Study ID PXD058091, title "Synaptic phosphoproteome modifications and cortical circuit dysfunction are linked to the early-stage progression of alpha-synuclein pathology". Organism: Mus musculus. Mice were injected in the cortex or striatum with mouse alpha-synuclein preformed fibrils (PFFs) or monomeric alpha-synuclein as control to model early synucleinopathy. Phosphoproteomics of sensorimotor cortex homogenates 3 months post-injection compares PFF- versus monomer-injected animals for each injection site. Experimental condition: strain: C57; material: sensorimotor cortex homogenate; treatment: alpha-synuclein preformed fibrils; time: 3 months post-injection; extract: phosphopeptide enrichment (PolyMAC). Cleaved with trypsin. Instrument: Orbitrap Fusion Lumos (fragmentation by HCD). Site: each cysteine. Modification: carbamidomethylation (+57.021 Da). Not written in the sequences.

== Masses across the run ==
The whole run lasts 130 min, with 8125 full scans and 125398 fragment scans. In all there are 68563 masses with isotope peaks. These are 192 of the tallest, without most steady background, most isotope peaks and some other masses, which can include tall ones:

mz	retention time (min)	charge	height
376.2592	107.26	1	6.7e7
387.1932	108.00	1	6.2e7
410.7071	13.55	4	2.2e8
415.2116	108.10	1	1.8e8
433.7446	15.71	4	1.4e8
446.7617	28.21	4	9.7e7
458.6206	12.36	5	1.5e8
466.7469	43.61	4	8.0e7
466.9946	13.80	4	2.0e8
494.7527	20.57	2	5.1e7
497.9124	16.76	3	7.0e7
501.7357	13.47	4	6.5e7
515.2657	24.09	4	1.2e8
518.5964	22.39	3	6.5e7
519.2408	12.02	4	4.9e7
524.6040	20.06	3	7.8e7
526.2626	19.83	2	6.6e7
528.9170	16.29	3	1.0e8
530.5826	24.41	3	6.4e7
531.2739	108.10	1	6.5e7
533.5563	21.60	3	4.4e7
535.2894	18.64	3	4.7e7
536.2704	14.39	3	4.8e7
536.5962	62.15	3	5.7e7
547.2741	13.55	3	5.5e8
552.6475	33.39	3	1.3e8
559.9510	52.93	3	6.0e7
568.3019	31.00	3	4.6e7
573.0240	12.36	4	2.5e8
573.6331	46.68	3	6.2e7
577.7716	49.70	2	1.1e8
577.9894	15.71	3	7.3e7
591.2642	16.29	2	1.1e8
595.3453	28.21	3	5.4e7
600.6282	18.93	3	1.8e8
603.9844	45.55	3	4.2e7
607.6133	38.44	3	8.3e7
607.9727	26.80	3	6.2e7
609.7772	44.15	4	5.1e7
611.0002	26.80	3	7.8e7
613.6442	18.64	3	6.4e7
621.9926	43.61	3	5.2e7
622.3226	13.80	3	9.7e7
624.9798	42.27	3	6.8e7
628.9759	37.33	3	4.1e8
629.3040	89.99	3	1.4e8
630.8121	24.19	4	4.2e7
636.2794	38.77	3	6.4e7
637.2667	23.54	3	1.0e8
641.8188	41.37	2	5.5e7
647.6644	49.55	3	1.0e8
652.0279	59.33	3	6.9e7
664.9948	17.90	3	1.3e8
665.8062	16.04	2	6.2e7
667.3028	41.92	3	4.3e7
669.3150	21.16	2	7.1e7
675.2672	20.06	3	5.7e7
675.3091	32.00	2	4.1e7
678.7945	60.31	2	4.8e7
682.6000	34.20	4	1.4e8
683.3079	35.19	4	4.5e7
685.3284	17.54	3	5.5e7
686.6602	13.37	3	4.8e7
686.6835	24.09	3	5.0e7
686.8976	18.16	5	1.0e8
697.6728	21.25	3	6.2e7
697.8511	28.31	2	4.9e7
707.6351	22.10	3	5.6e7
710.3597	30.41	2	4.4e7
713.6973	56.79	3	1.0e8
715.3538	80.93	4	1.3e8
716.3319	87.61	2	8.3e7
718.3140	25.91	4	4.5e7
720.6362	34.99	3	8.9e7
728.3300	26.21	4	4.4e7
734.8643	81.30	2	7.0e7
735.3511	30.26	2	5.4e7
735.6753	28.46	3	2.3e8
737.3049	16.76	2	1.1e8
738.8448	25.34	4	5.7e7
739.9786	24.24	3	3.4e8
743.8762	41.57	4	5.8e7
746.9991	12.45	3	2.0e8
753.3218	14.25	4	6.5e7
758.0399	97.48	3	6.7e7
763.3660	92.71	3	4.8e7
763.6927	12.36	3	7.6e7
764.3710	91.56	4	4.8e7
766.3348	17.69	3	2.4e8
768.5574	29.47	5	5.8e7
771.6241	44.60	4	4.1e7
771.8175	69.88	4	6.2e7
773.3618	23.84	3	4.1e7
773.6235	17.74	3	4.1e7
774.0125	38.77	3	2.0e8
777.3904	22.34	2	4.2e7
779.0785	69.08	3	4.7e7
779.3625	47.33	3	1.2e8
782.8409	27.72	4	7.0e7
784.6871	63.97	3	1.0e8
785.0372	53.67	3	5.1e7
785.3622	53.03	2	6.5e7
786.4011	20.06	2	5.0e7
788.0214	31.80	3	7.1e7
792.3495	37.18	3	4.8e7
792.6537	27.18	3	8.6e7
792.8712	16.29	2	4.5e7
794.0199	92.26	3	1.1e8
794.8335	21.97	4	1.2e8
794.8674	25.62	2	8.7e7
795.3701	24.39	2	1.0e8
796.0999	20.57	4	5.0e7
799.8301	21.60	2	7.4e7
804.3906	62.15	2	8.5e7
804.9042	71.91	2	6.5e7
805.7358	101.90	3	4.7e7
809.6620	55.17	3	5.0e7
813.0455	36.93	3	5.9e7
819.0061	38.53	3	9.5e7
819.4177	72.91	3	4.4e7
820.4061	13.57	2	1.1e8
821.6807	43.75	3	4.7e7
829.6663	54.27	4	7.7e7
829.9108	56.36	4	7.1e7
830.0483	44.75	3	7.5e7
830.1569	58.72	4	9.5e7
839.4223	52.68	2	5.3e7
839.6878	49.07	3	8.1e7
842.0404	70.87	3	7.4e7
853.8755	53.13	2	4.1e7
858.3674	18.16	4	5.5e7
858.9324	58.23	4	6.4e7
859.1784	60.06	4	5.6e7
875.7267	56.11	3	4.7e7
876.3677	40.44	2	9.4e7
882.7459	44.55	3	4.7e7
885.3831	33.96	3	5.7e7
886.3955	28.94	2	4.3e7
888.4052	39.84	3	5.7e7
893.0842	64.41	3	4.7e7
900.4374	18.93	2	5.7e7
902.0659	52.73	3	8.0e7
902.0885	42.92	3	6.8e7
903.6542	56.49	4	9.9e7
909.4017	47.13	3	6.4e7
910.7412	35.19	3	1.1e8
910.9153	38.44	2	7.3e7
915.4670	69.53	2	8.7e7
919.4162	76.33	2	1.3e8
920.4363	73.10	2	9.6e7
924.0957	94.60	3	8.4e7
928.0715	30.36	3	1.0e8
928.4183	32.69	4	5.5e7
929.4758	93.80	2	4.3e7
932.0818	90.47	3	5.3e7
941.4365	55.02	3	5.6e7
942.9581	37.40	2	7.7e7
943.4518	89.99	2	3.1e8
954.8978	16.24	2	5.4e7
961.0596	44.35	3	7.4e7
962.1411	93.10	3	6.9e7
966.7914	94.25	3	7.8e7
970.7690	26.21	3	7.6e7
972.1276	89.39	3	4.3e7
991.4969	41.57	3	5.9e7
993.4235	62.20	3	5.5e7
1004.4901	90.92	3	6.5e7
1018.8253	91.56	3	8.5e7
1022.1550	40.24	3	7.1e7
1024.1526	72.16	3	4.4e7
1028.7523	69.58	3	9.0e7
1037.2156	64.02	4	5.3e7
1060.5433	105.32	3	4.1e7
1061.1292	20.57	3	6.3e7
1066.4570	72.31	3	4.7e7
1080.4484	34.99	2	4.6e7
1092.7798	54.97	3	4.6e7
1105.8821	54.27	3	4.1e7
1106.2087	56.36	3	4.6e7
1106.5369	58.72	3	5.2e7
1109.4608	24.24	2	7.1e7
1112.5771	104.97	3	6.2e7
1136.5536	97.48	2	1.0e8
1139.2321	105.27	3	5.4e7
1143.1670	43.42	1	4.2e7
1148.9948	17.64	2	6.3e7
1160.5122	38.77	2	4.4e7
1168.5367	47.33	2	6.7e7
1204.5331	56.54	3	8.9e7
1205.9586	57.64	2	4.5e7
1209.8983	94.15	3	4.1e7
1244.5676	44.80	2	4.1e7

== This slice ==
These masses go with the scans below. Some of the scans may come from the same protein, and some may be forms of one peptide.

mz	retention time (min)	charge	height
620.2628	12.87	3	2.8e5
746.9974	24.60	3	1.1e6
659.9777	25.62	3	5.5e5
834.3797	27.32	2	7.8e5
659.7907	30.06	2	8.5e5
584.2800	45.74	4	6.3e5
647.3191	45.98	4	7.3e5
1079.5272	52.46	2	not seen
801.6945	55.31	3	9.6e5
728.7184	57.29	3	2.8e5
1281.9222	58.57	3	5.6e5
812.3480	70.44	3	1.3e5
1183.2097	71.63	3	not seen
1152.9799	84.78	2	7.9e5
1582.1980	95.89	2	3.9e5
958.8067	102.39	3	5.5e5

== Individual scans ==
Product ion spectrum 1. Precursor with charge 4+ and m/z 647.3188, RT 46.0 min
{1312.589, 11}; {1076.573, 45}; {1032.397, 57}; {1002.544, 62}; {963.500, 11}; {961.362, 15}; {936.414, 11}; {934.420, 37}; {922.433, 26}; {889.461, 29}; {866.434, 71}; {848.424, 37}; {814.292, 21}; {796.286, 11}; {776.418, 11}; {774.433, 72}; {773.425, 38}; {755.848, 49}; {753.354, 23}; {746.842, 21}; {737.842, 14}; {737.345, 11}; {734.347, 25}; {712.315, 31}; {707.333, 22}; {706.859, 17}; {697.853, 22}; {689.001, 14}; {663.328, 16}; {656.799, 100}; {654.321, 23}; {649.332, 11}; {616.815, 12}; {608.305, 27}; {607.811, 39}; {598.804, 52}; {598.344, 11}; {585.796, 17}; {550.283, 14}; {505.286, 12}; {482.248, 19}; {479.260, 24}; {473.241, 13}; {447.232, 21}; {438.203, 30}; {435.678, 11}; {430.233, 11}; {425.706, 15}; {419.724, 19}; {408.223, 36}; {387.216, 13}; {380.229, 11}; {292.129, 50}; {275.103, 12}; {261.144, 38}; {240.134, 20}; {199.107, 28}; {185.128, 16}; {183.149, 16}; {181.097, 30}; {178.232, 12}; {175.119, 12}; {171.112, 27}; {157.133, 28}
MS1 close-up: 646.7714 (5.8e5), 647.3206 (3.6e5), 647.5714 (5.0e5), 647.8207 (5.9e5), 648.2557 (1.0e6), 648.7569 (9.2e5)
Rank 1: ALEQSHSLPLPTPSSTS(ph)PTKGNTR
Confidence in the match: low
Other candidates: ALEQSHSLPLPTPSS(ph)TSPTKGNTR - very low; ALEQSHSLPLPTPS(ph)STSPTKGNTR - very low; ALEQSHSLPLPTPSST(ph)SPTKGNTR - very low
The fragments leave the site open.
From: Guanine nucleotide exchange factor DBS (Mcf2l, E9PXE2)
Fragment ions, assuming the first:
{1312.589, 11} <y12>; {1076.573, 45} <b10>; {1032.397, 57} <unassigned>; {1002.544, 62} <unassigned>; {963.500, 11} <b9>; {961.362, 15} <unassigned>; {936.414, 11} <unassigned>; {934.420, 37} <unassigned>; {922.433, 26} <unassigned>; {889.461, 29} <unassigned>; {866.434, 71} <b8>; {848.424, 37} <b8-H2O>; {814.292, 21} <unassigned>; {796.286, 11} <unassigned>; {776.418, 11} <unassigned>; {774.433, 72} <unassigned>; {773.425, 38} <y7>; {755.848, 49} <y14++>; {753.354, 23} <b7>; {746.842, 21} <y14-H2O++>; {737.842, 14} <unassigned>; {737.345, 11} <unassigned>; {734.347, 25} <unassigned>; {712.315, 31} <unassigned>; {707.333, 22} <unassigned>; {706.859, 17} <y14-H3PO4++>; {697.853, 22} <unassigned>; {689.001, 14} <unassigned>; {663.328, 16} <unassigned>; {656.799, 100} <y12++>; {654.321, 23} <unassigned>; {649.332, 11} <unassigned>; {616.815, 12} <unassigned>; {608.305, 27} <unassigned>; {607.811, 39} <y12-H3PO4++>; {598.804, 52} <unassigned>; {598.344, 11} <unassigned>; {585.796, 17} <unassigned>; {550.283, 14} <unassigned>; {505.286, 12} <unassigned>; {482.248, 19} <b9++>; {479.260, 24} <unassigned>; {473.241, 13} <b9-H2O++>; {447.232, 21} <y4>; {438.203, 30} <y12+++>; {435.678, 11} <unassigned>; {430.233, 11} <unassigned>; {425.706, 15} <unassigned>; {419.724, 19} <unassigned>; {408.223, 36} <unassigned>; {387.216, 13} <y7++>; {380.229, 11} <unassigned>; {292.129, 50} <unassigned>; {275.103, 12} <unassigned>; {261.144, 38} <unassigned>; {240.134, 20} <unassigned>; {199.107, 28} <unassigned>; {185.128, 16} <b2>; {183.149, 16} <unassigned>; {181.097, 30} <unassigned>; {178.232, 12} <unassigned>; {175.119, 12} <y1>; {171.112, 27} <unassigned>; {157.133, 28} <a2>

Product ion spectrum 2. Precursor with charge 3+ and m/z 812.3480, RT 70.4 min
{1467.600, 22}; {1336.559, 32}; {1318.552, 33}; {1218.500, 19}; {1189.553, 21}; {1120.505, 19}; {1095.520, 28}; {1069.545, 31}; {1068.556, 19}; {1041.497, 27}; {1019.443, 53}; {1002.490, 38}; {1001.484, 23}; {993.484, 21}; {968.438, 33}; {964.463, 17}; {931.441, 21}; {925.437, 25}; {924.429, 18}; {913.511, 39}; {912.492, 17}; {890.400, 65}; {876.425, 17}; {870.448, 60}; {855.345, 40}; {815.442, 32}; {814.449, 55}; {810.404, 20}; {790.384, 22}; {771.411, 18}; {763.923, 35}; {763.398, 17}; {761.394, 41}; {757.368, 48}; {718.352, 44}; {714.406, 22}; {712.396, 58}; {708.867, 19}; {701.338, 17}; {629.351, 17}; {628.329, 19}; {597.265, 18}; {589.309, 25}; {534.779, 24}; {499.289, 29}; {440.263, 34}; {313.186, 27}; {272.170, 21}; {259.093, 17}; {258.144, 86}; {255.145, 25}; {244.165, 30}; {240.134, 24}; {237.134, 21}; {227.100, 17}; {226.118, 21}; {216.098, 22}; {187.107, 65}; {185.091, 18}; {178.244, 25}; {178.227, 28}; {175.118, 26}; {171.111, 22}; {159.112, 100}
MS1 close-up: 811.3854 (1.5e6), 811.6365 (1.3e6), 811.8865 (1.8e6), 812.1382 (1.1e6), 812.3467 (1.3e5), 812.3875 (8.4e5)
Rank 1: DRFGLEGDEESTMLEESVS(ph)PK
Confidence in the match: high
From: Talin-2 (Tln2, Q71LX4)
Fragment ions:
{1467.600, 22} <b13>; {1336.559, 32} <b12>; {1318.552, 33} <b12-H2O>; {1218.500, 19} <b11-NH3>; {1189.553, 21} <unassigned>; {1120.505, 19} <unassigned>; {1095.520, 28} <unassigned>; {1069.545, 31} <unassigned>; {1068.556, 19} <unassigned>; {1041.497, 27} <unassigned>; {1019.443, 53} <b9>; {1002.490, 38} <unassigned>; {1001.484, 23} <unassigned>; {993.484, 21} <unassigned>; {968.438, 33} <y8>; {964.463, 17} <unassigned>; {931.441, 21} <unassigned>; {925.437, 25} <unassigned>; {924.429, 18} <unassigned>; {913.511, 39} <unassigned>; {912.492, 17} <unassigned>; {890.400, 65} <b8>; {876.425, 17} <unassigned>; {870.448, 60} <y8-H3PO4>; {855.345, 40} <y7>; {815.442, 32} <unassigned>; {814.449, 55} <unassigned>; {810.404, 20} <unassigned>; {790.384, 22} <unassigned>; {771.411, 18} <unassigned>; {763.923, 35} <unassigned>; {763.398, 17} <unassigned>; {761.394, 41} <unassigned>; {757.368, 48} <b7-H2O>; {718.352, 44} <b6>; {714.406, 22} <unassigned>; {712.396, 58} <unassigned>; {708.867, 19} <unassigned>; {701.338, 17} <unassigned>; {629.351, 17} <unassigned>; {628.329, 19} <y6-H3PO4>; {597.265, 18} <y5>; {589.309, 25} <b5>; {534.779, 24} <unassigned>; {499.289, 29} <y5-H3PO4>; {440.263, 34} <unassigned>; {313.186, 27} <y3-H3PO4>; {272.170, 21} <unassigned>; {259.093, 17} <unassigned>; {258.144, 86} <unassigned>; {255.145, 25} <unassigned>; {244.165, 30} <y2>; {240.134, 24} <unassigned>; {237.134, 21} <unassigned>; {227.100, 17} <unassigned>; {226.118, 21} <unassigned>; {216.098, 22} <unassigned>; {187.107, 65} <unassigned>; {185.091, 18} <unassigned>; {178.244, 25} <unassigned>; {178.227, 28} <unassigned>; {175.118, 26} <unassigned>; {171.111, 22} <unassigned>; {159.112, 100} <unassigned>

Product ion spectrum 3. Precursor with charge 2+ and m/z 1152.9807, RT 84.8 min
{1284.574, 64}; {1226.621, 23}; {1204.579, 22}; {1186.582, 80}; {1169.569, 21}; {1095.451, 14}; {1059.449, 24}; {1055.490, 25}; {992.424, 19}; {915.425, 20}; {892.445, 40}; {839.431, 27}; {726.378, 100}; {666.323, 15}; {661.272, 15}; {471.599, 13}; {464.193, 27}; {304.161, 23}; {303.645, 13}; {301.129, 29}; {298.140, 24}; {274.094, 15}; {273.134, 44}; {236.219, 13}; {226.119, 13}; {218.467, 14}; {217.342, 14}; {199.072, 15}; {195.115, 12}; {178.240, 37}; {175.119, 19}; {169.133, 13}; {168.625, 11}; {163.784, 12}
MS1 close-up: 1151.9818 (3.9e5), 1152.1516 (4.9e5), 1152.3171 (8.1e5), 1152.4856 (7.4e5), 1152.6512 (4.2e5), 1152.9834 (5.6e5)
Rank 1: NWYQSMIPQS(ph)PS(ph)PPLDER
Confidence in the match: fairly high
From: Phosphodiesterase (Pde4b, B1AWC9)
Fragment ions:
{1284.574, 64} <unassigned>; {1226.621, 23} <unassigned>; {1204.579, 22} <unassigned>; {1186.582, 80} <unassigned>; {1169.569, 21} <unassigned>; {1095.451, 14} <unassigned>; {1059.449, 24} <y9-H3PO4>; {1055.490, 25} <unassigned>; {992.424, 19} <unassigned>; {915.425, 20} <unassigned>; {892.445, 40} <y8-H3PO4>; {839.431, 27} <unassigned>; {726.378, 100} <y6>; {666.323, 15} <unassigned>; {661.272, 15} <b5-H2O>; {471.599, 13} <unassigned>; {464.193, 27} <b3>; {304.161, 23} <y2>; {303.645, 13} <unassigned>; {301.129, 29} <b2>; {298.140, 24} <unassigned>; {274.094, 15} <unassigned>; {273.134, 44} <a2>; {236.219, 13} <unassigned>; {226.119, 13} <int. PQ>; {218.467, 14} <unassigned>; {217.342, 14} <unassigned>; {199.072, 15} <unassigned>; {195.115, 12} <int. PP>; {178.240, 37} <unassigned>; {175.119, 19} <y1>; {169.133, 13} <unassigned>; {168.625, 11} <unassigned>; {163.784, 12} <unassigned>

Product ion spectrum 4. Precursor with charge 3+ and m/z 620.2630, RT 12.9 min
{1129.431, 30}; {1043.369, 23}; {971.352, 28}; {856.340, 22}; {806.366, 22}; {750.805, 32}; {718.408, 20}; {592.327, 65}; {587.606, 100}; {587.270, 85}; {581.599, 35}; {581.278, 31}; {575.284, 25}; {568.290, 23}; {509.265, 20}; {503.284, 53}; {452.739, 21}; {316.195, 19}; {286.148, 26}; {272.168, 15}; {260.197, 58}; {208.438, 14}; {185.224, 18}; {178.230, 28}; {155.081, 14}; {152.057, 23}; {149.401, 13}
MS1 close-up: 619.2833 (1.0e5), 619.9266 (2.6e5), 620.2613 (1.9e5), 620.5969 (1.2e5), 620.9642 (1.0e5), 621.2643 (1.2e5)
Rank 1: ERPES(ph)CDDASKGGELK via the M+1 peak
Confidence in the match: high
From: Neuron navigator 1 (Nav1, Q8CH77)
Fragment ions:
{1129.431, 30} <b10-H3PO4>; {1043.369, 23} <unassigned>; {971.352, 28} <b8-H3PO4>; {856.340, 22} <b15++>; {806.366, 22} <unassigned>; {750.805, 32} <b14-H3PO4++>; {718.408, 20} <y7>; {592.327, 65} <unassigned>; {587.606, 100} <precursor-H3PO4+++ 13C>; {587.270, 85} <precursor-H3PO4+++>; {581.599, 35} <unassigned>; {581.278, 31} <b5-H3PO4>; {575.284, 25} <unassigned>; {568.290, 23} <unassigned>; {509.265, 20} <unassigned>; {503.284, 53} <y5>; {452.739, 21} <y9++>; {316.195, 19} <y6++>; {286.148, 26} <b2>; {272.168, 15} <unassigned>; {260.197, 58} <y2>; {208.438, 14} <unassigned>; {185.224, 18} <unassigned>; {178.230, 28} <unassigned>; {155.081, 14} <unassigned>; {152.057, 23} <unassigned>; {149.401, 13} <unassigned>

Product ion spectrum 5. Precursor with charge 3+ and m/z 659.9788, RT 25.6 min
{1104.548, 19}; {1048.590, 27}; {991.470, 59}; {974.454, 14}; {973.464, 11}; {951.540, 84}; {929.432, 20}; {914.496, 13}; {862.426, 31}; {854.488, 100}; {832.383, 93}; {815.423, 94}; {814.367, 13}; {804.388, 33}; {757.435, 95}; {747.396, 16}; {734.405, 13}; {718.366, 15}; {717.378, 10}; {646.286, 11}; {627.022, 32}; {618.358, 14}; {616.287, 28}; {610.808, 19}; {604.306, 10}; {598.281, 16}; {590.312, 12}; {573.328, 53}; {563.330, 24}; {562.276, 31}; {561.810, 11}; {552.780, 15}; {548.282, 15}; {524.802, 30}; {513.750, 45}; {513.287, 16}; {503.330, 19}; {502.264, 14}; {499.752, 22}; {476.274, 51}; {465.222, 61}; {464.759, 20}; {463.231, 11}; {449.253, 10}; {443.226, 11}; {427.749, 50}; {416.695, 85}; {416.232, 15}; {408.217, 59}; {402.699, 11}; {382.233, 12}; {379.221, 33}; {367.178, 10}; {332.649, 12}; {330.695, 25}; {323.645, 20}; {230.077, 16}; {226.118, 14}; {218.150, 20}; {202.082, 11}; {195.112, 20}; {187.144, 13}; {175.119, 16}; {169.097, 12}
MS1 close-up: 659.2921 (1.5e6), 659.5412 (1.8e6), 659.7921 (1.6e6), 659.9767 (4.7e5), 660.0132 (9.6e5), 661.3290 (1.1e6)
Rank 1: no peptide assigned

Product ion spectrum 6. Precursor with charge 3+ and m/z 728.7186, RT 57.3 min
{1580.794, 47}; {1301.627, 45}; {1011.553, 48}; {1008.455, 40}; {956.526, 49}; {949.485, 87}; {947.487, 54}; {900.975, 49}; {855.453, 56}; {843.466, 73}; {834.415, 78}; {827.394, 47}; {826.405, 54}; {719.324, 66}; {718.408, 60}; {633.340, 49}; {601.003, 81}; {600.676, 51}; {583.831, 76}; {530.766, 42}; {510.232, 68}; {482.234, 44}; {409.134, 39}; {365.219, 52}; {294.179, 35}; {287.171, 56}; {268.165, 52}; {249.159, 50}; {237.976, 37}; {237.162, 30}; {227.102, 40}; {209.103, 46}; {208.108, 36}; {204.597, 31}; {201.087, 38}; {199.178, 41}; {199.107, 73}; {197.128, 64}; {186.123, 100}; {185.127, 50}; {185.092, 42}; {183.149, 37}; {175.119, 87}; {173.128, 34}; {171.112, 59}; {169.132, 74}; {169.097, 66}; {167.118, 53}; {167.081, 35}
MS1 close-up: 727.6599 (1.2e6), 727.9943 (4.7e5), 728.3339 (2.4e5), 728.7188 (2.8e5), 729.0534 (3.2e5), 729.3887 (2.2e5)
Rank 1: GKTPPVAVTS(ph)PITHTAQSALK
Confidence in the match: medium
Other candidates: GKTPPVAVT(ph)SPITHTAQSALK - very low
The fragments leave the site open.
From: Neuron navigator 1 (Nav1, Q8CH77)
Fragment ions, assuming the first:
{1580.794, 47} <unassigned>; {1301.627, 45} <unassigned>; {1011.553, 48} <unassigned>; {1008.455, 40} <unassigned>; {956.526, 49} <y9>; {949.485, 87} <y18++>; {947.487, 54} <unassigned>; {900.975, 49} <y17++>; {855.453, 56} <y8>; {843.466, 73} <unassigned>; {834.415, 78} <unassigned>; {827.394, 47} <unassigned>; {826.405, 54} <unassigned>; {719.324, 66} <unassigned>; {718.408, 60} <y7>; {633.340, 49} <unassigned>; {601.003, 81} <unassigned>; {600.676, 51} <unassigned>; {583.831, 76} <y11++>; {530.766, 42} <unassigned>; {510.232, 68} <unassigned>; {482.234, 44} <unassigned>; {409.134, 39} <unassigned>; {365.219, 52} <int. PPVA>; {294.179, 35} <int. PPV>; {287.171, 56} <b3>; {268.165, 52} <int. PVA>; {249.159, 50} <unassigned>; {237.976, 37} <unassigned>; {237.162, 30} <unassigned>; {227.102, 40} <unassigned>; {209.103, 46} <unassigned>; {208.108, 36} <unassigned>; {204.597, 31} <unassigned>; {201.087, 38} <unassigned>; {199.178, 41} <unassigned>; {199.107, 73} <unassigned>; {197.128, 64} <unassigned>; {186.123, 100} <b2>; {185.127, 50} <unassigned>; {185.092, 42} <unassigned>; {183.149, 37} <unassigned>; {175.119, 87} <unassigned>; {173.128, 34} <unassigned>; {171.112, 59} <unassigned>; {169.132, 74} <unassigned>; {169.097, 66} <b2-NH3>; {167.118, 53} <unassigned>; {167.081, 35} <unassigned>

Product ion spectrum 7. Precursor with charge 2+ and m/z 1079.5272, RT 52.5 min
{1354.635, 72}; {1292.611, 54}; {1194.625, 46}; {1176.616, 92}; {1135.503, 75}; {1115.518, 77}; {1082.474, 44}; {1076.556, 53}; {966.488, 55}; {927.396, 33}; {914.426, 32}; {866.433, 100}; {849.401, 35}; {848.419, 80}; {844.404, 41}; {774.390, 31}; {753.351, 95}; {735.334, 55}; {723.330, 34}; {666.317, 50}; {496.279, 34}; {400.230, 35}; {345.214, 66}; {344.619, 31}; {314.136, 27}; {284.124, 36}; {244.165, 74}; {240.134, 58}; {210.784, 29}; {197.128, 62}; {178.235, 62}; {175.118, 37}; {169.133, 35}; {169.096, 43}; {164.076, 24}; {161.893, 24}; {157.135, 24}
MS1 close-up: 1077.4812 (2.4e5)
Rank 1: ALEQSHSLPLPTPSSTS(ph)PTK
Confidence in the match: low
Other candidates: ALEQSHSLPLPTPSS(ph)TSPTK - very low; ALEQSHSLPLPTPS(ph)STSPTK - very low; ALEQSHSLPLPTPSST(ph)SPTK - very low
The fragments leave the site open.
From: Guanine nucleotide exchange factor DBS (Mcf2l, E9PXE2)
Fragment ions, assuming the first:
{1354.635, 72} <unassigned>; {1292.611, 54} <y12>; {1194.625, 46} <y12-H3PO4>; {1176.616, 92} <unassigned>; {1135.503, 75} <unassigned>; {1115.518, 77} <unassigned>; {1082.474, 44} <y10>; {1076.556, 53} <unassigned>; {966.488, 55} <unassigned>; {927.396, 33} <unassigned>; {914.426, 32} <y17-NH3++>; {866.433, 100} <b8>; {849.401, 35} <b8-NH3>; {848.419, 80} <b8-H2O>; {844.404, 41} <unassigned>; {774.390, 31} <unassigned>; {753.351, 95} <b7>; {735.334, 55} <b7-H2O>; {723.330, 34} <unassigned>; {666.317, 50} <b6>; {496.279, 34} <unassigned>; {400.230, 35} <unassigned>; {345.214, 66} <y3>; {344.619, 31} <unassigned>; {314.136, 27} <unassigned>; {284.124, 36} <unassigned>; {244.165, 74} <unassigned>; {240.134, 58} <unassigned>; {210.784, 29} <unassigned>; {197.128, 62} <unassigned>; {178.235, 62} <unassigned>; {175.118, 37} <unassigned>; {169.133, 35} <unassigned>; {169.096, 43} <unassigned>; {164.076, 24} <unassigned>; {161.893, 24} <unassigned>; {157.135, 24} <a2>

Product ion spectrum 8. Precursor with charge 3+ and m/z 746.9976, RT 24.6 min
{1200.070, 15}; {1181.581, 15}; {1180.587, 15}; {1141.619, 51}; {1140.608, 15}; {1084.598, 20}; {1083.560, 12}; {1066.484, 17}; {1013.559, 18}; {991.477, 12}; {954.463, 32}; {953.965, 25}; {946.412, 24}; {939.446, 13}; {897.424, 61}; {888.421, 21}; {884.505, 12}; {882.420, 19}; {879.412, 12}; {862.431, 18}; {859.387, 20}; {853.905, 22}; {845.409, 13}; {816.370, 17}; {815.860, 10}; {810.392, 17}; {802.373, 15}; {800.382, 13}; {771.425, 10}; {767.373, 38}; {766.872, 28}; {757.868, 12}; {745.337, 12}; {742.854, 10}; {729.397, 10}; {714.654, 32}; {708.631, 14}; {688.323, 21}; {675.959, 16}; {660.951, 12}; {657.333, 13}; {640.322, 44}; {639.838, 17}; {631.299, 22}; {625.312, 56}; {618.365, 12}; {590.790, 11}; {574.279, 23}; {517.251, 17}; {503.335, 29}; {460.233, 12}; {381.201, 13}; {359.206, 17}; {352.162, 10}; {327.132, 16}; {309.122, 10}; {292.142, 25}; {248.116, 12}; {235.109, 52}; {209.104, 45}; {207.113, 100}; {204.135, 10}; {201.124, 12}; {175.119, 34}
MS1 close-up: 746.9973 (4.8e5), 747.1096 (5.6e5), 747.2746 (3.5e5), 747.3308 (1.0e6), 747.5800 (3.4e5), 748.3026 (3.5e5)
Rank 1: SFISSSPSS(ph)PSRAQDHESPR
Confidence in the match: medium
Other candidates: SFISSSPS(ph)SPSRAQDHESPR - very low
The fragments leave the site open.
From: a variant or close relative of Sorbin and SH3 domain-containing protein 2 (Sorbs2, Q3UTJ2)
Fragment ions, assuming the first:
{1200.070, 15} <unassigned>; {1181.581, 15} <unassigned>; {1180.587, 15} <unassigned>; {1141.619, 51} <unassigned>; {1140.608, 15} <unassigned>; {1084.598, 20} <unassigned>; {1083.560, 12} <unassigned>; {1066.484, 17} <unassigned>; {1013.559, 18} <unassigned>; {991.477, 12} <unassigned>; {954.463, 32} <y18-H3PO4++ 13C>; {953.965, 25} <y18-H3PO4++>; {946.412, 24} <y17++>; {939.446, 13} <y8>; {897.424, 61} <y17-H3PO4++>; {888.421, 21} <unassigned>; {884.505, 12} <unassigned>; {882.420, 19} <unassigned>; {879.412, 12} <unassigned>; {862.431, 18} <unassigned>; {859.387, 20} <y15++>; {853.905, 22} <y16-H3PO4++>; {845.409, 13} <unassigned>; {816.370, 17} <unassigned>; {815.860, 10} <y14++>; {810.392, 17} <y15-H3PO4++>; {802.373, 15} <unassigned>; {800.382, 13} <unassigned>; {771.425, 10} <unassigned>; {767.373, 38} <y14-H3PO4++ 13C>; {766.872, 28} <y14-H3PO4++>; {757.868, 12} <unassigned>; {745.337, 12} <unassigned>; {742.854, 10} <unassigned>; {729.397, 10} <unassigned>; {714.654, 32} <unassigned>; {708.631, 14} <unassigned>; {688.323, 21} <b7-H2O>; {675.959, 16} <unassigned>; {660.951, 12} <unassigned>; {657.333, 13} <unassigned>; {640.322, 44} <y11++>; {639.838, 17} <unassigned>; {631.299, 22} <y11-H2O++>; {625.312, 56} <y5>; {618.365, 12} <unassigned>; {590.790, 11} <unassigned>; {574.279, 23} <unassigned>; {517.251, 17} <unassigned>; {503.335, 29} <unassigned>; {460.233, 12} <unassigned>; {381.201, 13} <unassigned>; {359.206, 17} <y3>; {352.162, 10} <unassigned>; {327.132, 16} <unassigned>; {309.122, 10} <unassigned>; {292.142, 25} <unassigned>; {248.116, 12} <unassigned>; {235.109, 52} <b2>; {209.104, 45} <unassigned>; {207.113, 100} <a2>; {204.135, 10} <unassigned>; {201.124, 12} <unassigned>; {175.119, 34} <y1>

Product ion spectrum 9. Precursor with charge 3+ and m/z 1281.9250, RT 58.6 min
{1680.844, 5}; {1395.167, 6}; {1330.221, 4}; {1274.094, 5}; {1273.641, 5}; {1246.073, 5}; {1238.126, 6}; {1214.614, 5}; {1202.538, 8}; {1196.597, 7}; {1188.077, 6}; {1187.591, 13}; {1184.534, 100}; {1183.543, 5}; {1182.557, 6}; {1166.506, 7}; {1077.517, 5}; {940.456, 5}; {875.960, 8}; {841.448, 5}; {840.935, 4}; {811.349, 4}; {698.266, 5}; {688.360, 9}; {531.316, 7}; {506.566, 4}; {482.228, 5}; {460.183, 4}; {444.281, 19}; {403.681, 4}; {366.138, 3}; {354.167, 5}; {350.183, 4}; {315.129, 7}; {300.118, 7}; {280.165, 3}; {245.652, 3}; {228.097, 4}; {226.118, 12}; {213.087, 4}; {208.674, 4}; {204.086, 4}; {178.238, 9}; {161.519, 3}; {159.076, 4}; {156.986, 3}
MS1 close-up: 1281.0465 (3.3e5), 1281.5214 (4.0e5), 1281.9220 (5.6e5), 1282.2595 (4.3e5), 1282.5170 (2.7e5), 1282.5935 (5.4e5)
Rank 1: SASSYSDIEEIATPDSSAPSS(ph)PKLQHGSTETASPSIK via the M+1 peak
Confidence in the match: very low
Other candidates: SASSYSDIEEIAT(ph)PDSSAPSSPKLQHGSTETASPSIK via the M+1 peak - very low; SASSYSDIEEIATPDSSAPSSPKLQHGS(ph)TETASPSIK via the M+1 peak - very low; SASSYSDIEEIATPDSS(ph)APSSPKLQHGSTETASPSIK via the M+1 peak - very low
The fragments leave the site open.
From: Neuron navigator 1 (Nav1, Q8CH77), if the peptide is right
Fragment ions, assuming the first:
{1680.844, 5} <unassigned>; {1395.167, 6} <unassigned>; {1330.221, 4} <unassigned>; {1274.094, 5} <unassigned>; {1273.641, 5} <unassigned>; {1246.073, 5} <unassigned>; {1238.126, 6} <unassigned>; {1214.614, 5} <y12>; {1202.538, 8} <unassigned>; {1196.597, 7} <y12-H2O>; {1188.077, 6} <unassigned>; {1187.591, 13} <unassigned>; {1184.534, 100} <unassigned>; {1183.543, 5} <unassigned>; {1182.557, 6} <unassigned>; {1166.506, 7} <unassigned>; {1077.517, 5} <unassigned>; {940.456, 5} <unassigned>; {875.960, 8} <unassigned>; {841.448, 5} <unassigned>; {840.935, 4} <y16++>; {811.349, 4} <b8>; {698.266, 5} <b7>; {688.360, 9} <unassigned>; {531.316, 7} <y5>; {506.566, 4} <unassigned>; {482.228, 5} <unassigned>; {460.183, 4} <unassigned>; {444.281, 19} <y4>; {403.681, 4} <unassigned>; {366.138, 3} <unassigned>; {354.167, 5} <unassigned>; {350.183, 4} <unassigned>; {315.129, 7} <b4-H2O>; {300.118, 7} <unassigned>; {280.165, 3} <unassigned>; {245.652, 3} <unassigned>; {228.097, 4} <b3-H2O>; {226.118, 12} <unassigned>; {213.087, 4} <unassigned>; {208.674, 4} <unassigned>; {204.086, 4} <unassigned>; {178.238, 9} <unassigned>; {161.519, 3} <unassigned>; {159.076, 4} <b2>; {156.986, 3} <unassigned>

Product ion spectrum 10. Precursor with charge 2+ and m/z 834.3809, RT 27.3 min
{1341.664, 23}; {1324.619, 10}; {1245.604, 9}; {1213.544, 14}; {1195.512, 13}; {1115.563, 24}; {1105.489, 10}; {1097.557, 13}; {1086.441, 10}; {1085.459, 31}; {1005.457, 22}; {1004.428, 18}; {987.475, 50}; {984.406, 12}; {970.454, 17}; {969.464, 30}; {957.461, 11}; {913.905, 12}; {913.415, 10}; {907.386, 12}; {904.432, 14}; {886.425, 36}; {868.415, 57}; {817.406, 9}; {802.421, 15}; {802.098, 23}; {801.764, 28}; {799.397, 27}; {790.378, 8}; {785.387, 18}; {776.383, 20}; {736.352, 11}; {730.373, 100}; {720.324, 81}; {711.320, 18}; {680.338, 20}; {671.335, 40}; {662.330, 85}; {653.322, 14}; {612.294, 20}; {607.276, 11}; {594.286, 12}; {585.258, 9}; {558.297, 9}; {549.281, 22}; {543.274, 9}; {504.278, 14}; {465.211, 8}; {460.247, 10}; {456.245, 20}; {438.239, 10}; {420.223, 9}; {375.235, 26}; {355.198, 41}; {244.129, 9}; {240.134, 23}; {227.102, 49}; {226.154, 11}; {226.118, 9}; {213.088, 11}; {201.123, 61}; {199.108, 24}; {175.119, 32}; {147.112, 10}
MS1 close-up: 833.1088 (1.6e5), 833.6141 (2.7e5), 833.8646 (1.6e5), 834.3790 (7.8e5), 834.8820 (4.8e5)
Rank 1: DIPEKTSS(ph)PEESIR
Confidence in the match: medium
Other candidates: DIPEKTS(ph)SPEESIR - very low
The fragments leave the site open.
From: Talin-2 (Tln2, Q71LX4)
Fragment ions, assuming the first:
{1341.664, 23} <y12-H3PO4>; {1324.619, 10} <unassigned>; {1245.604, 9} <unassigned>; {1213.544, 14} <y10>; {1195.512, 13} <unassigned>; {1115.563, 24} <y10-H3PO4>; {1105.489, 10} <unassigned>; {1097.557, 13} <unassigned>; {1086.441, 10} <unassigned>; {1085.459, 31} <y9>; {1005.457, 22} <unassigned>; {1004.428, 18} <unassigned>; {987.475, 50} <y9-H3PO4>; {984.406, 12} <y8>; {970.454, 17} <unassigned>; {969.464, 30} <unassigned>; {957.461, 11} <unassigned>; {913.905, 12} <unassigned>; {913.415, 10} <unassigned>; {907.386, 12} <unassigned>; {904.432, 14} <unassigned>; {886.425, 36} <y8-H3PO4>; {868.415, 57} <unassigned>; {817.406, 9} <unassigned>; {802.421, 15} <unassigned>; {802.098, 23} <unassigned>; {801.764, 28} <unassigned>; {799.397, 27} <y7-H3PO4>; {790.378, 8} <unassigned>; {785.387, 18} <precursor-H3PO4++>; {776.383, 20} <unassigned>; {736.352, 11} <unassigned>; {730.373, 100} <y6>; {720.324, 81} <y12++>; {711.320, 18} <y12-H2O++>; {680.338, 20} <unassigned>; {671.335, 40} <y12-H3PO4++>; {662.330, 85} <unassigned>; {653.322, 14} <unassigned>; {612.294, 20} <unassigned>; {607.276, 11} <y10++>; {594.286, 12} <unassigned>; {585.258, 9} <unassigned>; {558.297, 9} <unassigned>; {549.281, 22} <unassigned>; {543.274, 9} <int. PEKTS>; {504.278, 14} <y4>; {465.211, 8} <unassigned>; {460.247, 10} <unassigned>; {456.245, 20} <int. PEKT>; {438.239, 10} <unassigned>; {420.223, 9} <unassigned>; {375.235, 26} <y3>; {355.198, 41} <int. PEK>; {244.129, 9} <unassigned>; {240.134, 23} <unassigned>; {227.102, 49} <int. PE>; {226.154, 11} <unassigned>; {226.118, 9} <unassigned>; {213.088, 11} <unassigned>; {201.123, 61} <a2>; {199.108, 24} <int. PE-CO>; {175.119, 32} <y1>; {147.112, 10} <unassigned>

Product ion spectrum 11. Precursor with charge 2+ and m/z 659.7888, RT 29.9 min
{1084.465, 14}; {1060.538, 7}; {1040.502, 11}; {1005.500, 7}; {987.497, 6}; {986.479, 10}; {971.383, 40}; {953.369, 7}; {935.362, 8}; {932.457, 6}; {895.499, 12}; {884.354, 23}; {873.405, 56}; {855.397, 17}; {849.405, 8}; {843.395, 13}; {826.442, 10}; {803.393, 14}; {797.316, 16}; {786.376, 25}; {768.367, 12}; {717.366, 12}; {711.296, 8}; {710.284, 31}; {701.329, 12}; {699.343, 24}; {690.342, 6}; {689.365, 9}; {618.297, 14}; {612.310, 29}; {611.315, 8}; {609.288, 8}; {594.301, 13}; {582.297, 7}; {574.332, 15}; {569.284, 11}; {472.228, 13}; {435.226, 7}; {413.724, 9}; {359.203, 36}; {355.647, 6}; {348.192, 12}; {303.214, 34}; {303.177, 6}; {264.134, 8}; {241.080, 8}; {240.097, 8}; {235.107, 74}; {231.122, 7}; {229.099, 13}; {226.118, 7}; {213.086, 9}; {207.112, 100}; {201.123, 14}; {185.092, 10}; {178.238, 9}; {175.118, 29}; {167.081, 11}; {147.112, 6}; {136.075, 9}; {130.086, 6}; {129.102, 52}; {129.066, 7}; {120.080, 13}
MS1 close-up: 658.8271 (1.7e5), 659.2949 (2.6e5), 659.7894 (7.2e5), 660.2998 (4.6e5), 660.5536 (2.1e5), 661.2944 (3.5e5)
Rank 1: SFISSSPSS(ph)PSR
Confidence in the match: fairly high
Other candidates: SFISSSPS(ph)SPSR - very low
The fragments leave the site open.
From: Sorbin and SH3 domain-containing protein 2 (Sorbs2, Q3UTJ2)
Fragment ions, assuming the first:
{1084.465, 14} <y10>; {1060.538, 7} <unassigned>; {1040.502, 11} <unassigned>; {1005.500, 7} <unassigned>; {987.497, 6} <unassigned>; {986.479, 10} <unassigned>; {971.383, 40} <y9>; {953.369, 7} <y9-H2O>; {935.362, 8} <unassigned>; {932.457, 6} <unassigned>; {895.499, 12} <unassigned>; {884.354, 23} <y8>; {873.405, 56} <y9-H3PO4>; {855.397, 17} <unassigned>; {849.405, 8} <unassigned>; {843.395, 13} <unassigned>; {826.442, 10} <unassigned>; {803.393, 14} <unassigned>; {797.316, 16} <y7>; {786.376, 25} <y8-H3PO4>; {768.367, 12} <unassigned>; {717.366, 12} <unassigned>; {711.296, 8} <unassigned>; {710.284, 31} <y6>; {701.329, 12} <unassigned>; {699.343, 24} <y7-H3PO4>; {690.342, 6} <unassigned>; {689.365, 9} <unassigned>; {618.297, 14} <unassigned>; {612.310, 29} <y6-H3PO4>; {611.315, 8} <unassigned>; {609.288, 8} <b6>; {594.301, 13} <unassigned>; {582.297, 7} <unassigned>; {574.332, 15} <unassigned>; {569.284, 11} <unassigned>; {472.228, 13} <unassigned>; {435.226, 7} <b4>; {413.724, 9} <unassigned>; {359.203, 36} <y3>; {355.647, 6} <y6++>; {348.192, 12} <b3>; {303.214, 34} <unassigned>; {303.177, 6} <unassigned>; {264.134, 8} <unassigned>; {241.080, 8} <unassigned>; {240.097, 8} <unassigned>; {235.107, 74} <b2>; {231.122, 7} <unassigned>; {229.099, 13} <unassigned>; {226.118, 7} <unassigned>; {213.086, 9} <unassigned>; {207.112, 100} <a2>; {201.123, 14} <int. IS>; {185.092, 10} <int. SP>; {178.238, 9} <unassigned>; {175.118, 29} <y1>; {167.081, 11} <int. SP-H2O>; {147.112, 6} <unassigned>; {136.075, 9} <unassigned>; {130.086, 6} <unassigned>; {129.102, 52} <unassigned>; {129.066, 7} <unassigned>; {120.080, 13} <imm. F>

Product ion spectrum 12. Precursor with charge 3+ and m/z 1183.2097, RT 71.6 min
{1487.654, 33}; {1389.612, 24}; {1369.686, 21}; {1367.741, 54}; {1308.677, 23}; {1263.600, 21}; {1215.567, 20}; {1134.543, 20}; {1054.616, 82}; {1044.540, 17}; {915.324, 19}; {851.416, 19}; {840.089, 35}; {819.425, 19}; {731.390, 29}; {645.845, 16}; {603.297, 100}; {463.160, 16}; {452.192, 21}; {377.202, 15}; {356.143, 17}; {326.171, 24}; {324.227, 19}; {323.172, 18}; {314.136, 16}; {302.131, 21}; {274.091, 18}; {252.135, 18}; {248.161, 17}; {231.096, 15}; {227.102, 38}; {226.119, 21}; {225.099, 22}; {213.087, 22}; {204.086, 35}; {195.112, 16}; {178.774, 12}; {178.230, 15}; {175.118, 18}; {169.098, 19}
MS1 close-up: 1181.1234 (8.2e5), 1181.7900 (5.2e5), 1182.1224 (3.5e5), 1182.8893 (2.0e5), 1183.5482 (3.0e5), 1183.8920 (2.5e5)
Rank 1: HSGTS(ph)PQAS(ph)PALLTEEGSPTAPTDPILKPEETK via the M+1 peak
Confidence in the match: low
Other candidates: HSGTS(ph)PQASPALLTEEGS(ph)PTAPTDPILKPEETK via the M+1 peak - very low; HSGT(ph)SPQAS(ph)PALLTEEGSPTAPTDPILKPEETK via the M+1 peak - very low; HSGTSPQAS(ph)PALLTEEGS(ph)PTAPTDPILKPEETK via the M+1 peak - very low
The fragments leave the site open.
From: Serine/threonine-protein kinase LMTK2 (Lmtk2, Q3TYD6), if the peptide is right
Fragment ions, assuming the first:
{1487.654, 33} <unassigned>; {1389.612, 24} <unassigned>; {1369.686, 21} <unassigned>; {1367.741, 54} <y12>; {1308.677, 23} <unassigned>; {1263.600, 21} <unassigned>; {1215.567, 20} <unassigned>; {1134.543, 20} <unassigned>; {1054.616, 82} <y9>; {1044.540, 17} <unassigned>; {915.324, 19} <b9-H3PO4>; {851.416, 19} <unassigned>; {840.089, 35} <unassigned>; {819.425, 19} <unassigned>; {731.390, 29} <y6>; {645.845, 16} <unassigned>; {603.297, 100} <y5>; {463.160, 16} <unassigned>; {452.192, 21} <b5-H3PO4>; {377.202, 15} <y3>; {356.143, 17} <int. PEE>; {326.171, 24} <int. DPI>; {324.227, 19} <int. PIL>; {323.172, 18} <unassigned>; {314.136, 16} <int. PTD>; {302.131, 21} <unassigned>; {274.091, 18} <unassigned>; {252.135, 18} <unassigned>; {248.161, 17} <y2>; {231.096, 15} <unassigned>; {227.102, 38} <unassigned>; {226.119, 21} <unassigned>; {225.099, 22} <b2>; {213.087, 22} <unassigned>; {204.086, 35} <unassigned>; {195.112, 16} <unassigned>; {178.774, 12} <unassigned>; {178.230, 15} <unassigned>; {175.118, 18} <unassigned>; {169.098, 19} <unassigned>

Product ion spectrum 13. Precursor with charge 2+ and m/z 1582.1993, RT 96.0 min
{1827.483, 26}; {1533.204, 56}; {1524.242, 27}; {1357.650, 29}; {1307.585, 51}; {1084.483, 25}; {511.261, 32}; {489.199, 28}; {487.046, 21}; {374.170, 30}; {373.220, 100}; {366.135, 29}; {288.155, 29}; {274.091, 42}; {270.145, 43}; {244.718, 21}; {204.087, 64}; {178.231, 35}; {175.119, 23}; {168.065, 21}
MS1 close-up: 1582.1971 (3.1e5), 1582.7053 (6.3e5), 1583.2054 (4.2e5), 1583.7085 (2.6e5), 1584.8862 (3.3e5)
Rank 1: SSLFPFEDAFLDDSHGDQALSSGLSS(ph)PTR
Confidence in the match: low
Other candidates: SSLFPFEDAFLDDSHGDQALS(ph)SGLSSPTR - very low; SSLFPFEDAFLDDSHGDQALSS(ph)GLSSPTR - very low
The fragments leave the site open.
From: Cytoplasmic polyadenylation element-binding protein 3 (Cpeb3, Q7TN99), if the peptide is right
Fragment ions, assuming the first:
{1827.483, 26} <unassigned>; {1533.204, 56} <precursor-H3PO4++>; {1524.242, 27} <unassigned>; {1357.650, 29} <y14-H3PO4>; {1307.585, 51} <unassigned>; {1084.483, 25} <y10>; {511.261, 32} <unassigned>; {489.199, 28} <int. PFED>; {487.046, 21} <unassigned>; {374.170, 30} <int. PFE>; {373.220, 100} <y3>; {366.135, 29} <unassigned>; {288.155, 29} <b3>; {274.091, 42} <unassigned>; {270.145, 43} <b3-H2O>; {244.718, 21} <unassigned>; {204.087, 64} <unassigned>; {178.231, 35} <unassigned>; {175.119, 23} <y1>; {168.065, 21} <unassigned>

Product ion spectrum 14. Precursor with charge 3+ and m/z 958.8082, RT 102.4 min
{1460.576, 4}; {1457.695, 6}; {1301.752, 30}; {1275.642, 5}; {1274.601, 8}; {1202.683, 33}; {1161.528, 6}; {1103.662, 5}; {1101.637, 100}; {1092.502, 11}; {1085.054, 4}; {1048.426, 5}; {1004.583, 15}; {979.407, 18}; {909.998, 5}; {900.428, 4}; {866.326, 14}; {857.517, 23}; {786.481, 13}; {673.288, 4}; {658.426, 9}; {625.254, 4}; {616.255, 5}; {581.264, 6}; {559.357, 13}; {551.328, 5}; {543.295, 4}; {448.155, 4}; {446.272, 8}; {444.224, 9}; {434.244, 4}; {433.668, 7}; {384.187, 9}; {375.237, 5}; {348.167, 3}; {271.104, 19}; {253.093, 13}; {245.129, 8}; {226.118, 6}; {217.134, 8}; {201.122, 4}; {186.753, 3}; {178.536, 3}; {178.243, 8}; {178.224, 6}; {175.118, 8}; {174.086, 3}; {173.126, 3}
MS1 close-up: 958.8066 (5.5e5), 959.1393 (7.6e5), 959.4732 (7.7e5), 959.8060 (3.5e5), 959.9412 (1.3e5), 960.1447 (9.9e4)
Rank 1: NSS(ph)LPSEQHGDDLIVTPFAQVLASLR
Confidence in the match: low
Other candidates: NS(ph)SLPSEQHGDDLIVTPFAQVLASLR - very low; NSSLPS(ph)EQHGDDLIVTPFAQVLASLR - very low
The fragments leave the site open.
From: Phosphodiesterase (Pde4b, B1AWC9)
Fragment ions, assuming the first:
{1460.576, 4} <b13>; {1457.695, 6} <unassigned>; {1301.752, 30} <y12>; {1275.642, 5} <unassigned>; {1274.601, 8} <unassigned>; {1202.683, 33} <y11>; {1161.528, 6} <unassigned>; {1103.662, 5} <unassigned>; {1101.637, 100} <y10>; {1092.502, 11} <unassigned>; {1085.054, 4} <unassigned>; {1048.426, 5} <unassigned>; {1004.583, 15} <y9>; {979.407, 18} <unassigned>; {909.998, 5} <unassigned>; {900.428, 4} <unassigned>; {866.326, 14} <unassigned>; {857.517, 23} <y8>; {786.481, 13} <y7>; {673.288, 4} <unassigned>; {658.426, 9} <y6>; {625.254, 4} <b12-H3PO4++>; {616.255, 5} <unassigned>; {581.264, 6} <unassigned>; {559.357, 13} <y5>; {551.328, 5} <y10++>; {543.295, 4} <int. PFAQV>; {448.155, 4} <unassigned>; {446.272, 8} <y4>; {444.224, 9} <int. PFAQ>; {434.244, 4} <unassigned>; {433.668, 7} <unassigned>; {384.187, 9} <b4-H3PO4>; {375.237, 5} <y3>; {348.167, 3} <unassigned>; {271.104, 19} <b3-H3PO4>; {253.093, 13} <unassigned>; {245.129, 8} <int. PF>; {226.118, 6} <unassigned>; {217.134, 8} <int. PF-CO>; {201.122, 4} <int. VT>; {186.753, 3} <unassigned>; {178.536, 3} <unassigned>; {178.243, 8} <unassigned>; {178.224, 6} <unassigned>; {175.118, 8} <y1>; {174.086, 3} <a2>; {173.126, 3} <int. VT-CO>

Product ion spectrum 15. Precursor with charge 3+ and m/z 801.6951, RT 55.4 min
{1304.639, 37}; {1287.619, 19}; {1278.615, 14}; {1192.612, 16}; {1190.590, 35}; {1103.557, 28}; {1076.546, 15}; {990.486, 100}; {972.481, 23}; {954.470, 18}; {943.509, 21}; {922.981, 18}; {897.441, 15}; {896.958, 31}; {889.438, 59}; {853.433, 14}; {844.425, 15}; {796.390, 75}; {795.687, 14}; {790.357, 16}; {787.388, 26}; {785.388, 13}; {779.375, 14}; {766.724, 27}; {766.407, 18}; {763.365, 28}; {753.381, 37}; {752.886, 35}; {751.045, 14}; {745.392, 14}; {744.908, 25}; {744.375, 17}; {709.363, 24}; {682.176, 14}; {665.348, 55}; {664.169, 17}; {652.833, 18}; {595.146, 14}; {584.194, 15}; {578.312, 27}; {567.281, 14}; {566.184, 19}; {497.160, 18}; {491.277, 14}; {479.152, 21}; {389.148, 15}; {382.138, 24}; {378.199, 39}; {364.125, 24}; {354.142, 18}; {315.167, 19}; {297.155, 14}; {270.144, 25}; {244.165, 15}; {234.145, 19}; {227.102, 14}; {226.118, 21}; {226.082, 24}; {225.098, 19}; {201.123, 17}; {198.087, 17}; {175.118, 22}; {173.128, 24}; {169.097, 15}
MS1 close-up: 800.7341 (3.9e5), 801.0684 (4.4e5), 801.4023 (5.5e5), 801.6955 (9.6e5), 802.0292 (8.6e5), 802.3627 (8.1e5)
Rank 1: QNSS(ph)DSISSLNSITSHSSIGSSK
Confidence in the match: low
Other candidates: QNS(ph)SDSISSLNSITSHSSIGSSK - low; QNSSDS(ph)ISSLNSITSHSSIGSSK - very low
The fragments leave the site open.
From: Neuron navigator 1 (Nav1, Q8CH77)
Fragment ions, assuming the first:
{1304.639, 37} <y13>; {1287.619, 19} <y13-NH3>; {1278.615, 14} <unassigned>; {1192.612, 16} <unassigned>; {1190.590, 35} <y12>; {1103.557, 28} <y11>; {1076.546, 15} <unassigned>; {990.486, 100} <y10>; {972.481, 23} <y10-H2O>; {954.470, 18} <unassigned>; {943.509, 21} <unassigned>; {922.981, 18} <unassigned>; {897.441, 15} <unassigned>; {896.958, 31} <unassigned>; {889.438, 59} <y9>; {853.433, 14} <unassigned>; {844.425, 15} <y17-NH3++>; {796.390, 75} <y16++>; {795.687, 14} <precursor-H2O+++>; {790.357, 16} <unassigned>; {787.388, 26} <y16-H2O++>; {785.388, 13} <y8-NH3>; {779.375, 14} <unassigned>; {766.724, 27} <unassigned>; {766.407, 18} <unassigned>; {763.365, 28} <unassigned>; {753.381, 37} <y15++ 13C>; {752.886, 35} <y15++>; {751.045, 14} <unassigned>; {745.392, 14} <unassigned>; {744.908, 25} <unassigned>; {744.375, 17} <y15-NH3++>; {709.363, 24} <y14++>; {682.176, 14} <b6-NH3>; {665.348, 55} <y7>; {664.169, 17} <unassigned>; {652.833, 18} <y13++>; {595.146, 14} <b5-NH3>; {584.194, 15} <unassigned>; {578.312, 27} <y6>; {567.281, 14} <unassigned>; {566.184, 19} <unassigned>; {497.160, 18} <unassigned>; {491.277, 14} <y5>; {479.152, 21} <unassigned>; {389.148, 15} <unassigned>; {382.138, 24} <unassigned>; {378.199, 39} <y4>; {364.125, 24} <unassigned>; {354.142, 18} <unassigned>; {315.167, 19} <int. SLN>; {297.155, 14} <int. SLN-H2O>; {270.144, 25} <unassigned>; {244.165, 15} <unassigned>; {234.145, 19} <y2>; {227.102, 14} <unassigned>; {226.118, 21} <unassigned>; {226.082, 24} <b2-NH3>; {225.098, 19} <b2-H2O>; {201.123, 17} <int. SI>; {198.087, 17} <unassigned>; {175.118, 22} <unassigned>; {173.128, 24} <int. SI-CO>; {169.097, 15} <unassigned>

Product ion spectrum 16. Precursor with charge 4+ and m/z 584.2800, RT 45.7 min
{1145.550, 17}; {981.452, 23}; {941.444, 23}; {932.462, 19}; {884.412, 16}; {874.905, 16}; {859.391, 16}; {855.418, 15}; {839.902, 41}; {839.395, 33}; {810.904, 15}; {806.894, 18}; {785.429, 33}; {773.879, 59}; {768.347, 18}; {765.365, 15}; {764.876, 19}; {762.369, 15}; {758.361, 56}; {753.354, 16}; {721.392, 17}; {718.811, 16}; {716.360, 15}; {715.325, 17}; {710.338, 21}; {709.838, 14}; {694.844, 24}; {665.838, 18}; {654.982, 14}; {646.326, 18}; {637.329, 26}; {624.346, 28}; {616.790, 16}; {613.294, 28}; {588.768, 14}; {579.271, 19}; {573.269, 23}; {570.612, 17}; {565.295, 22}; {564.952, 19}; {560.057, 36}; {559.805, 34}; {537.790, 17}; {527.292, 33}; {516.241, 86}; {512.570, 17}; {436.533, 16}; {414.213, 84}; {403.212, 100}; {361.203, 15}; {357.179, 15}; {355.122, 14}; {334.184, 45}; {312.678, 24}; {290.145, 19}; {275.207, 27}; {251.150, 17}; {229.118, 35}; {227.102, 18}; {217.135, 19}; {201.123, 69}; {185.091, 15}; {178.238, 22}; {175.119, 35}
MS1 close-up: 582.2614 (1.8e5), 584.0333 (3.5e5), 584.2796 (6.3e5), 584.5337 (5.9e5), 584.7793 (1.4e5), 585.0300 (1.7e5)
Rank 1: LYHLPPPSVGPHSTAS(ph)PPEDR
Confidence in the match: fairly high
From: Neuron navigator 1 (Nav1, Q8CH77)
Fragment ions:
{1145.550, 17} <unassigned>; {981.452, 23} <unassigned>; {941.444, 23} <y9-H3PO4>; {932.462, 19} <unassigned>; {884.412, 16} <unassigned>; {874.905, 16} <unassigned>; {859.391, 16} <unassigned>; {855.418, 15} <y17-H3PO4++>; {839.902, 41} <unassigned>; {839.395, 33} <unassigned>; {810.904, 15} <unassigned>; {806.894, 18} <y16-H3PO4++>; {785.429, 33} <unassigned>; {773.879, 59} <unassigned>; {768.347, 18} <unassigned>; {765.365, 15} <unassigned>; {764.876, 19} <unassigned>; {762.369, 15} <unassigned>; {758.361, 56} <y15-H3PO4++>; {753.354, 16} <y7-H3PO4>; {721.392, 17} <b6>; {718.811, 16} <unassigned>; {716.360, 15} <unassigned>; {715.325, 17} <unassigned>; {710.338, 21} <y14-H3PO4++ 13C>; {709.838, 14} <y14-H3PO4++>; {694.844, 24} <unassigned>; {665.838, 18} <unassigned>; {654.982, 14} <unassigned>; {646.326, 18} <unassigned>; {637.329, 26} <unassigned>; {624.346, 28} <b5>; {616.790, 16} <y12-H3PO4++>; {613.294, 28} <y5>; {588.768, 14} <unassigned>; {579.271, 19} <unassigned>; {573.269, 23} <unassigned>; {570.612, 17} <unassigned>; {565.295, 22} <unassigned>; {564.952, 19} <unassigned>; {560.057, 36} <unassigned>; {559.805, 34} <unassigned>; {537.790, 17} <unassigned>; {527.292, 33} <b4>; {516.241, 86} <y4>; {512.570, 17} <unassigned>; {436.533, 16} <unassigned>; {414.213, 84} <b3>; {403.212, 100} <unassigned>; {361.203, 15} <b6++>; {357.179, 15} <unassigned>; {355.122, 14} <unassigned>; {334.184, 45} <unassigned>; {312.678, 24} <b5++>; {290.145, 19} <y2>; {275.207, 27} <unassigned>; {251.150, 17} <unassigned>; {229.118, 35} <unassigned>; {227.102, 18} <unassigned>; {217.135, 19} <unassigned>; {201.123, 69} <unassigned>; {185.091, 15} <unassigned>; {178.238, 22} <unassigned>; {175.119, 35} <y1>

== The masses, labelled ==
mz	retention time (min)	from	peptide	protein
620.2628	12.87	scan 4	ERPES(ph)CDDASKGGELK via the M+1 peak	Nav1
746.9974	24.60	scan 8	SFISSSPSS(ph)PSRAQDHESPR (site uncertain)	a variant or close relative of Sorbs2
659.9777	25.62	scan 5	no label	-
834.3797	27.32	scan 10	DIPEKTSS(ph)PEESIR (site uncertain)	Tln2
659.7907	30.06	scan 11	SFISSSPSS(ph)PSR (site uncertain)	Sorbs2
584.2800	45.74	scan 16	LYHLPPPSVGPHSTAS(ph)PPEDR	Nav1
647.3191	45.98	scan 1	ALEQSHSLPLPTPSSTS(ph)PTKGNTR (site uncertain)	Mcf2l
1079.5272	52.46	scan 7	ALEQSHSLPLPTPSSTS(ph)PTK (site uncertain)	Mcf2l
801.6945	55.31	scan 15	QNSS(ph)DSISSLNSITSHSSIGSSK (site uncertain)	Nav1
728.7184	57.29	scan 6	GKTPPVAVTS(ph)PITHTAQSALK (site uncertain)	Nav1
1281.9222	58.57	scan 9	SASSYSDIEEIATPDSSAPSS(ph)PKLQHGSTETASPSIK via the M+1 peak (only a guess)	Nav1, if the peptide is right
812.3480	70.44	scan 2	DRFGLEGDEESTMLEESVS(ph)PK	Tln2
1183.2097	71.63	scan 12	HSGTS(ph)PQAS(ph)PALLTEEGSPTAPTDPILKPEETK via the M+1 peak (uncertain)	Lmtk2, if the peptide is right
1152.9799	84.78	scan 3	NWYQSMIPQS(ph)PS(ph)PPLDER	Pde4b
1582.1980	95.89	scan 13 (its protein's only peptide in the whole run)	SSLFPFEDAFLDDSHGDQALSSGLSS(ph)PTR (only a guess)	Cpeb3, if the peptide is right (rests on one peptide)
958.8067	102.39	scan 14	NSS(ph)LPSEQHGDDLIVTPFAQVLASLR (site uncertain)	Pde4b

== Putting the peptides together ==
- Scans 1 and 7: 2 peptides of Guanine nucleotide exchange factor DBS (Mcf2l, E9PXE2). These scans cover residues 930-953 of its 1175 residues.
- Scans 2 and 10: 2 peptides of Talin-2 (Tln2, Q71LX4). These scans cover residues 410-430 and 2076-2089 of its 2375 residues.
- Scans 3 and 14: 2 peptides of Phosphodiesterase (Pde4b, B1AWC9). These scans cover residues 152-177 and 650-667 of its 736 residues.
- Scans 4, 6, 15 and 16: 4 peptides of Neuron navigator 1 (Nav1, Q8CH77). These scans cover residues 506-521, 535-555, 1177-1199 and 1809-1829 of its 1875 residues. Scan 9 may belong here too.
- Scans 8 and 11: 2 peptides of Sorbin and SH3 domain-containing protein 2 (Sorbs2, Q3UTJ2) or of its close relatives.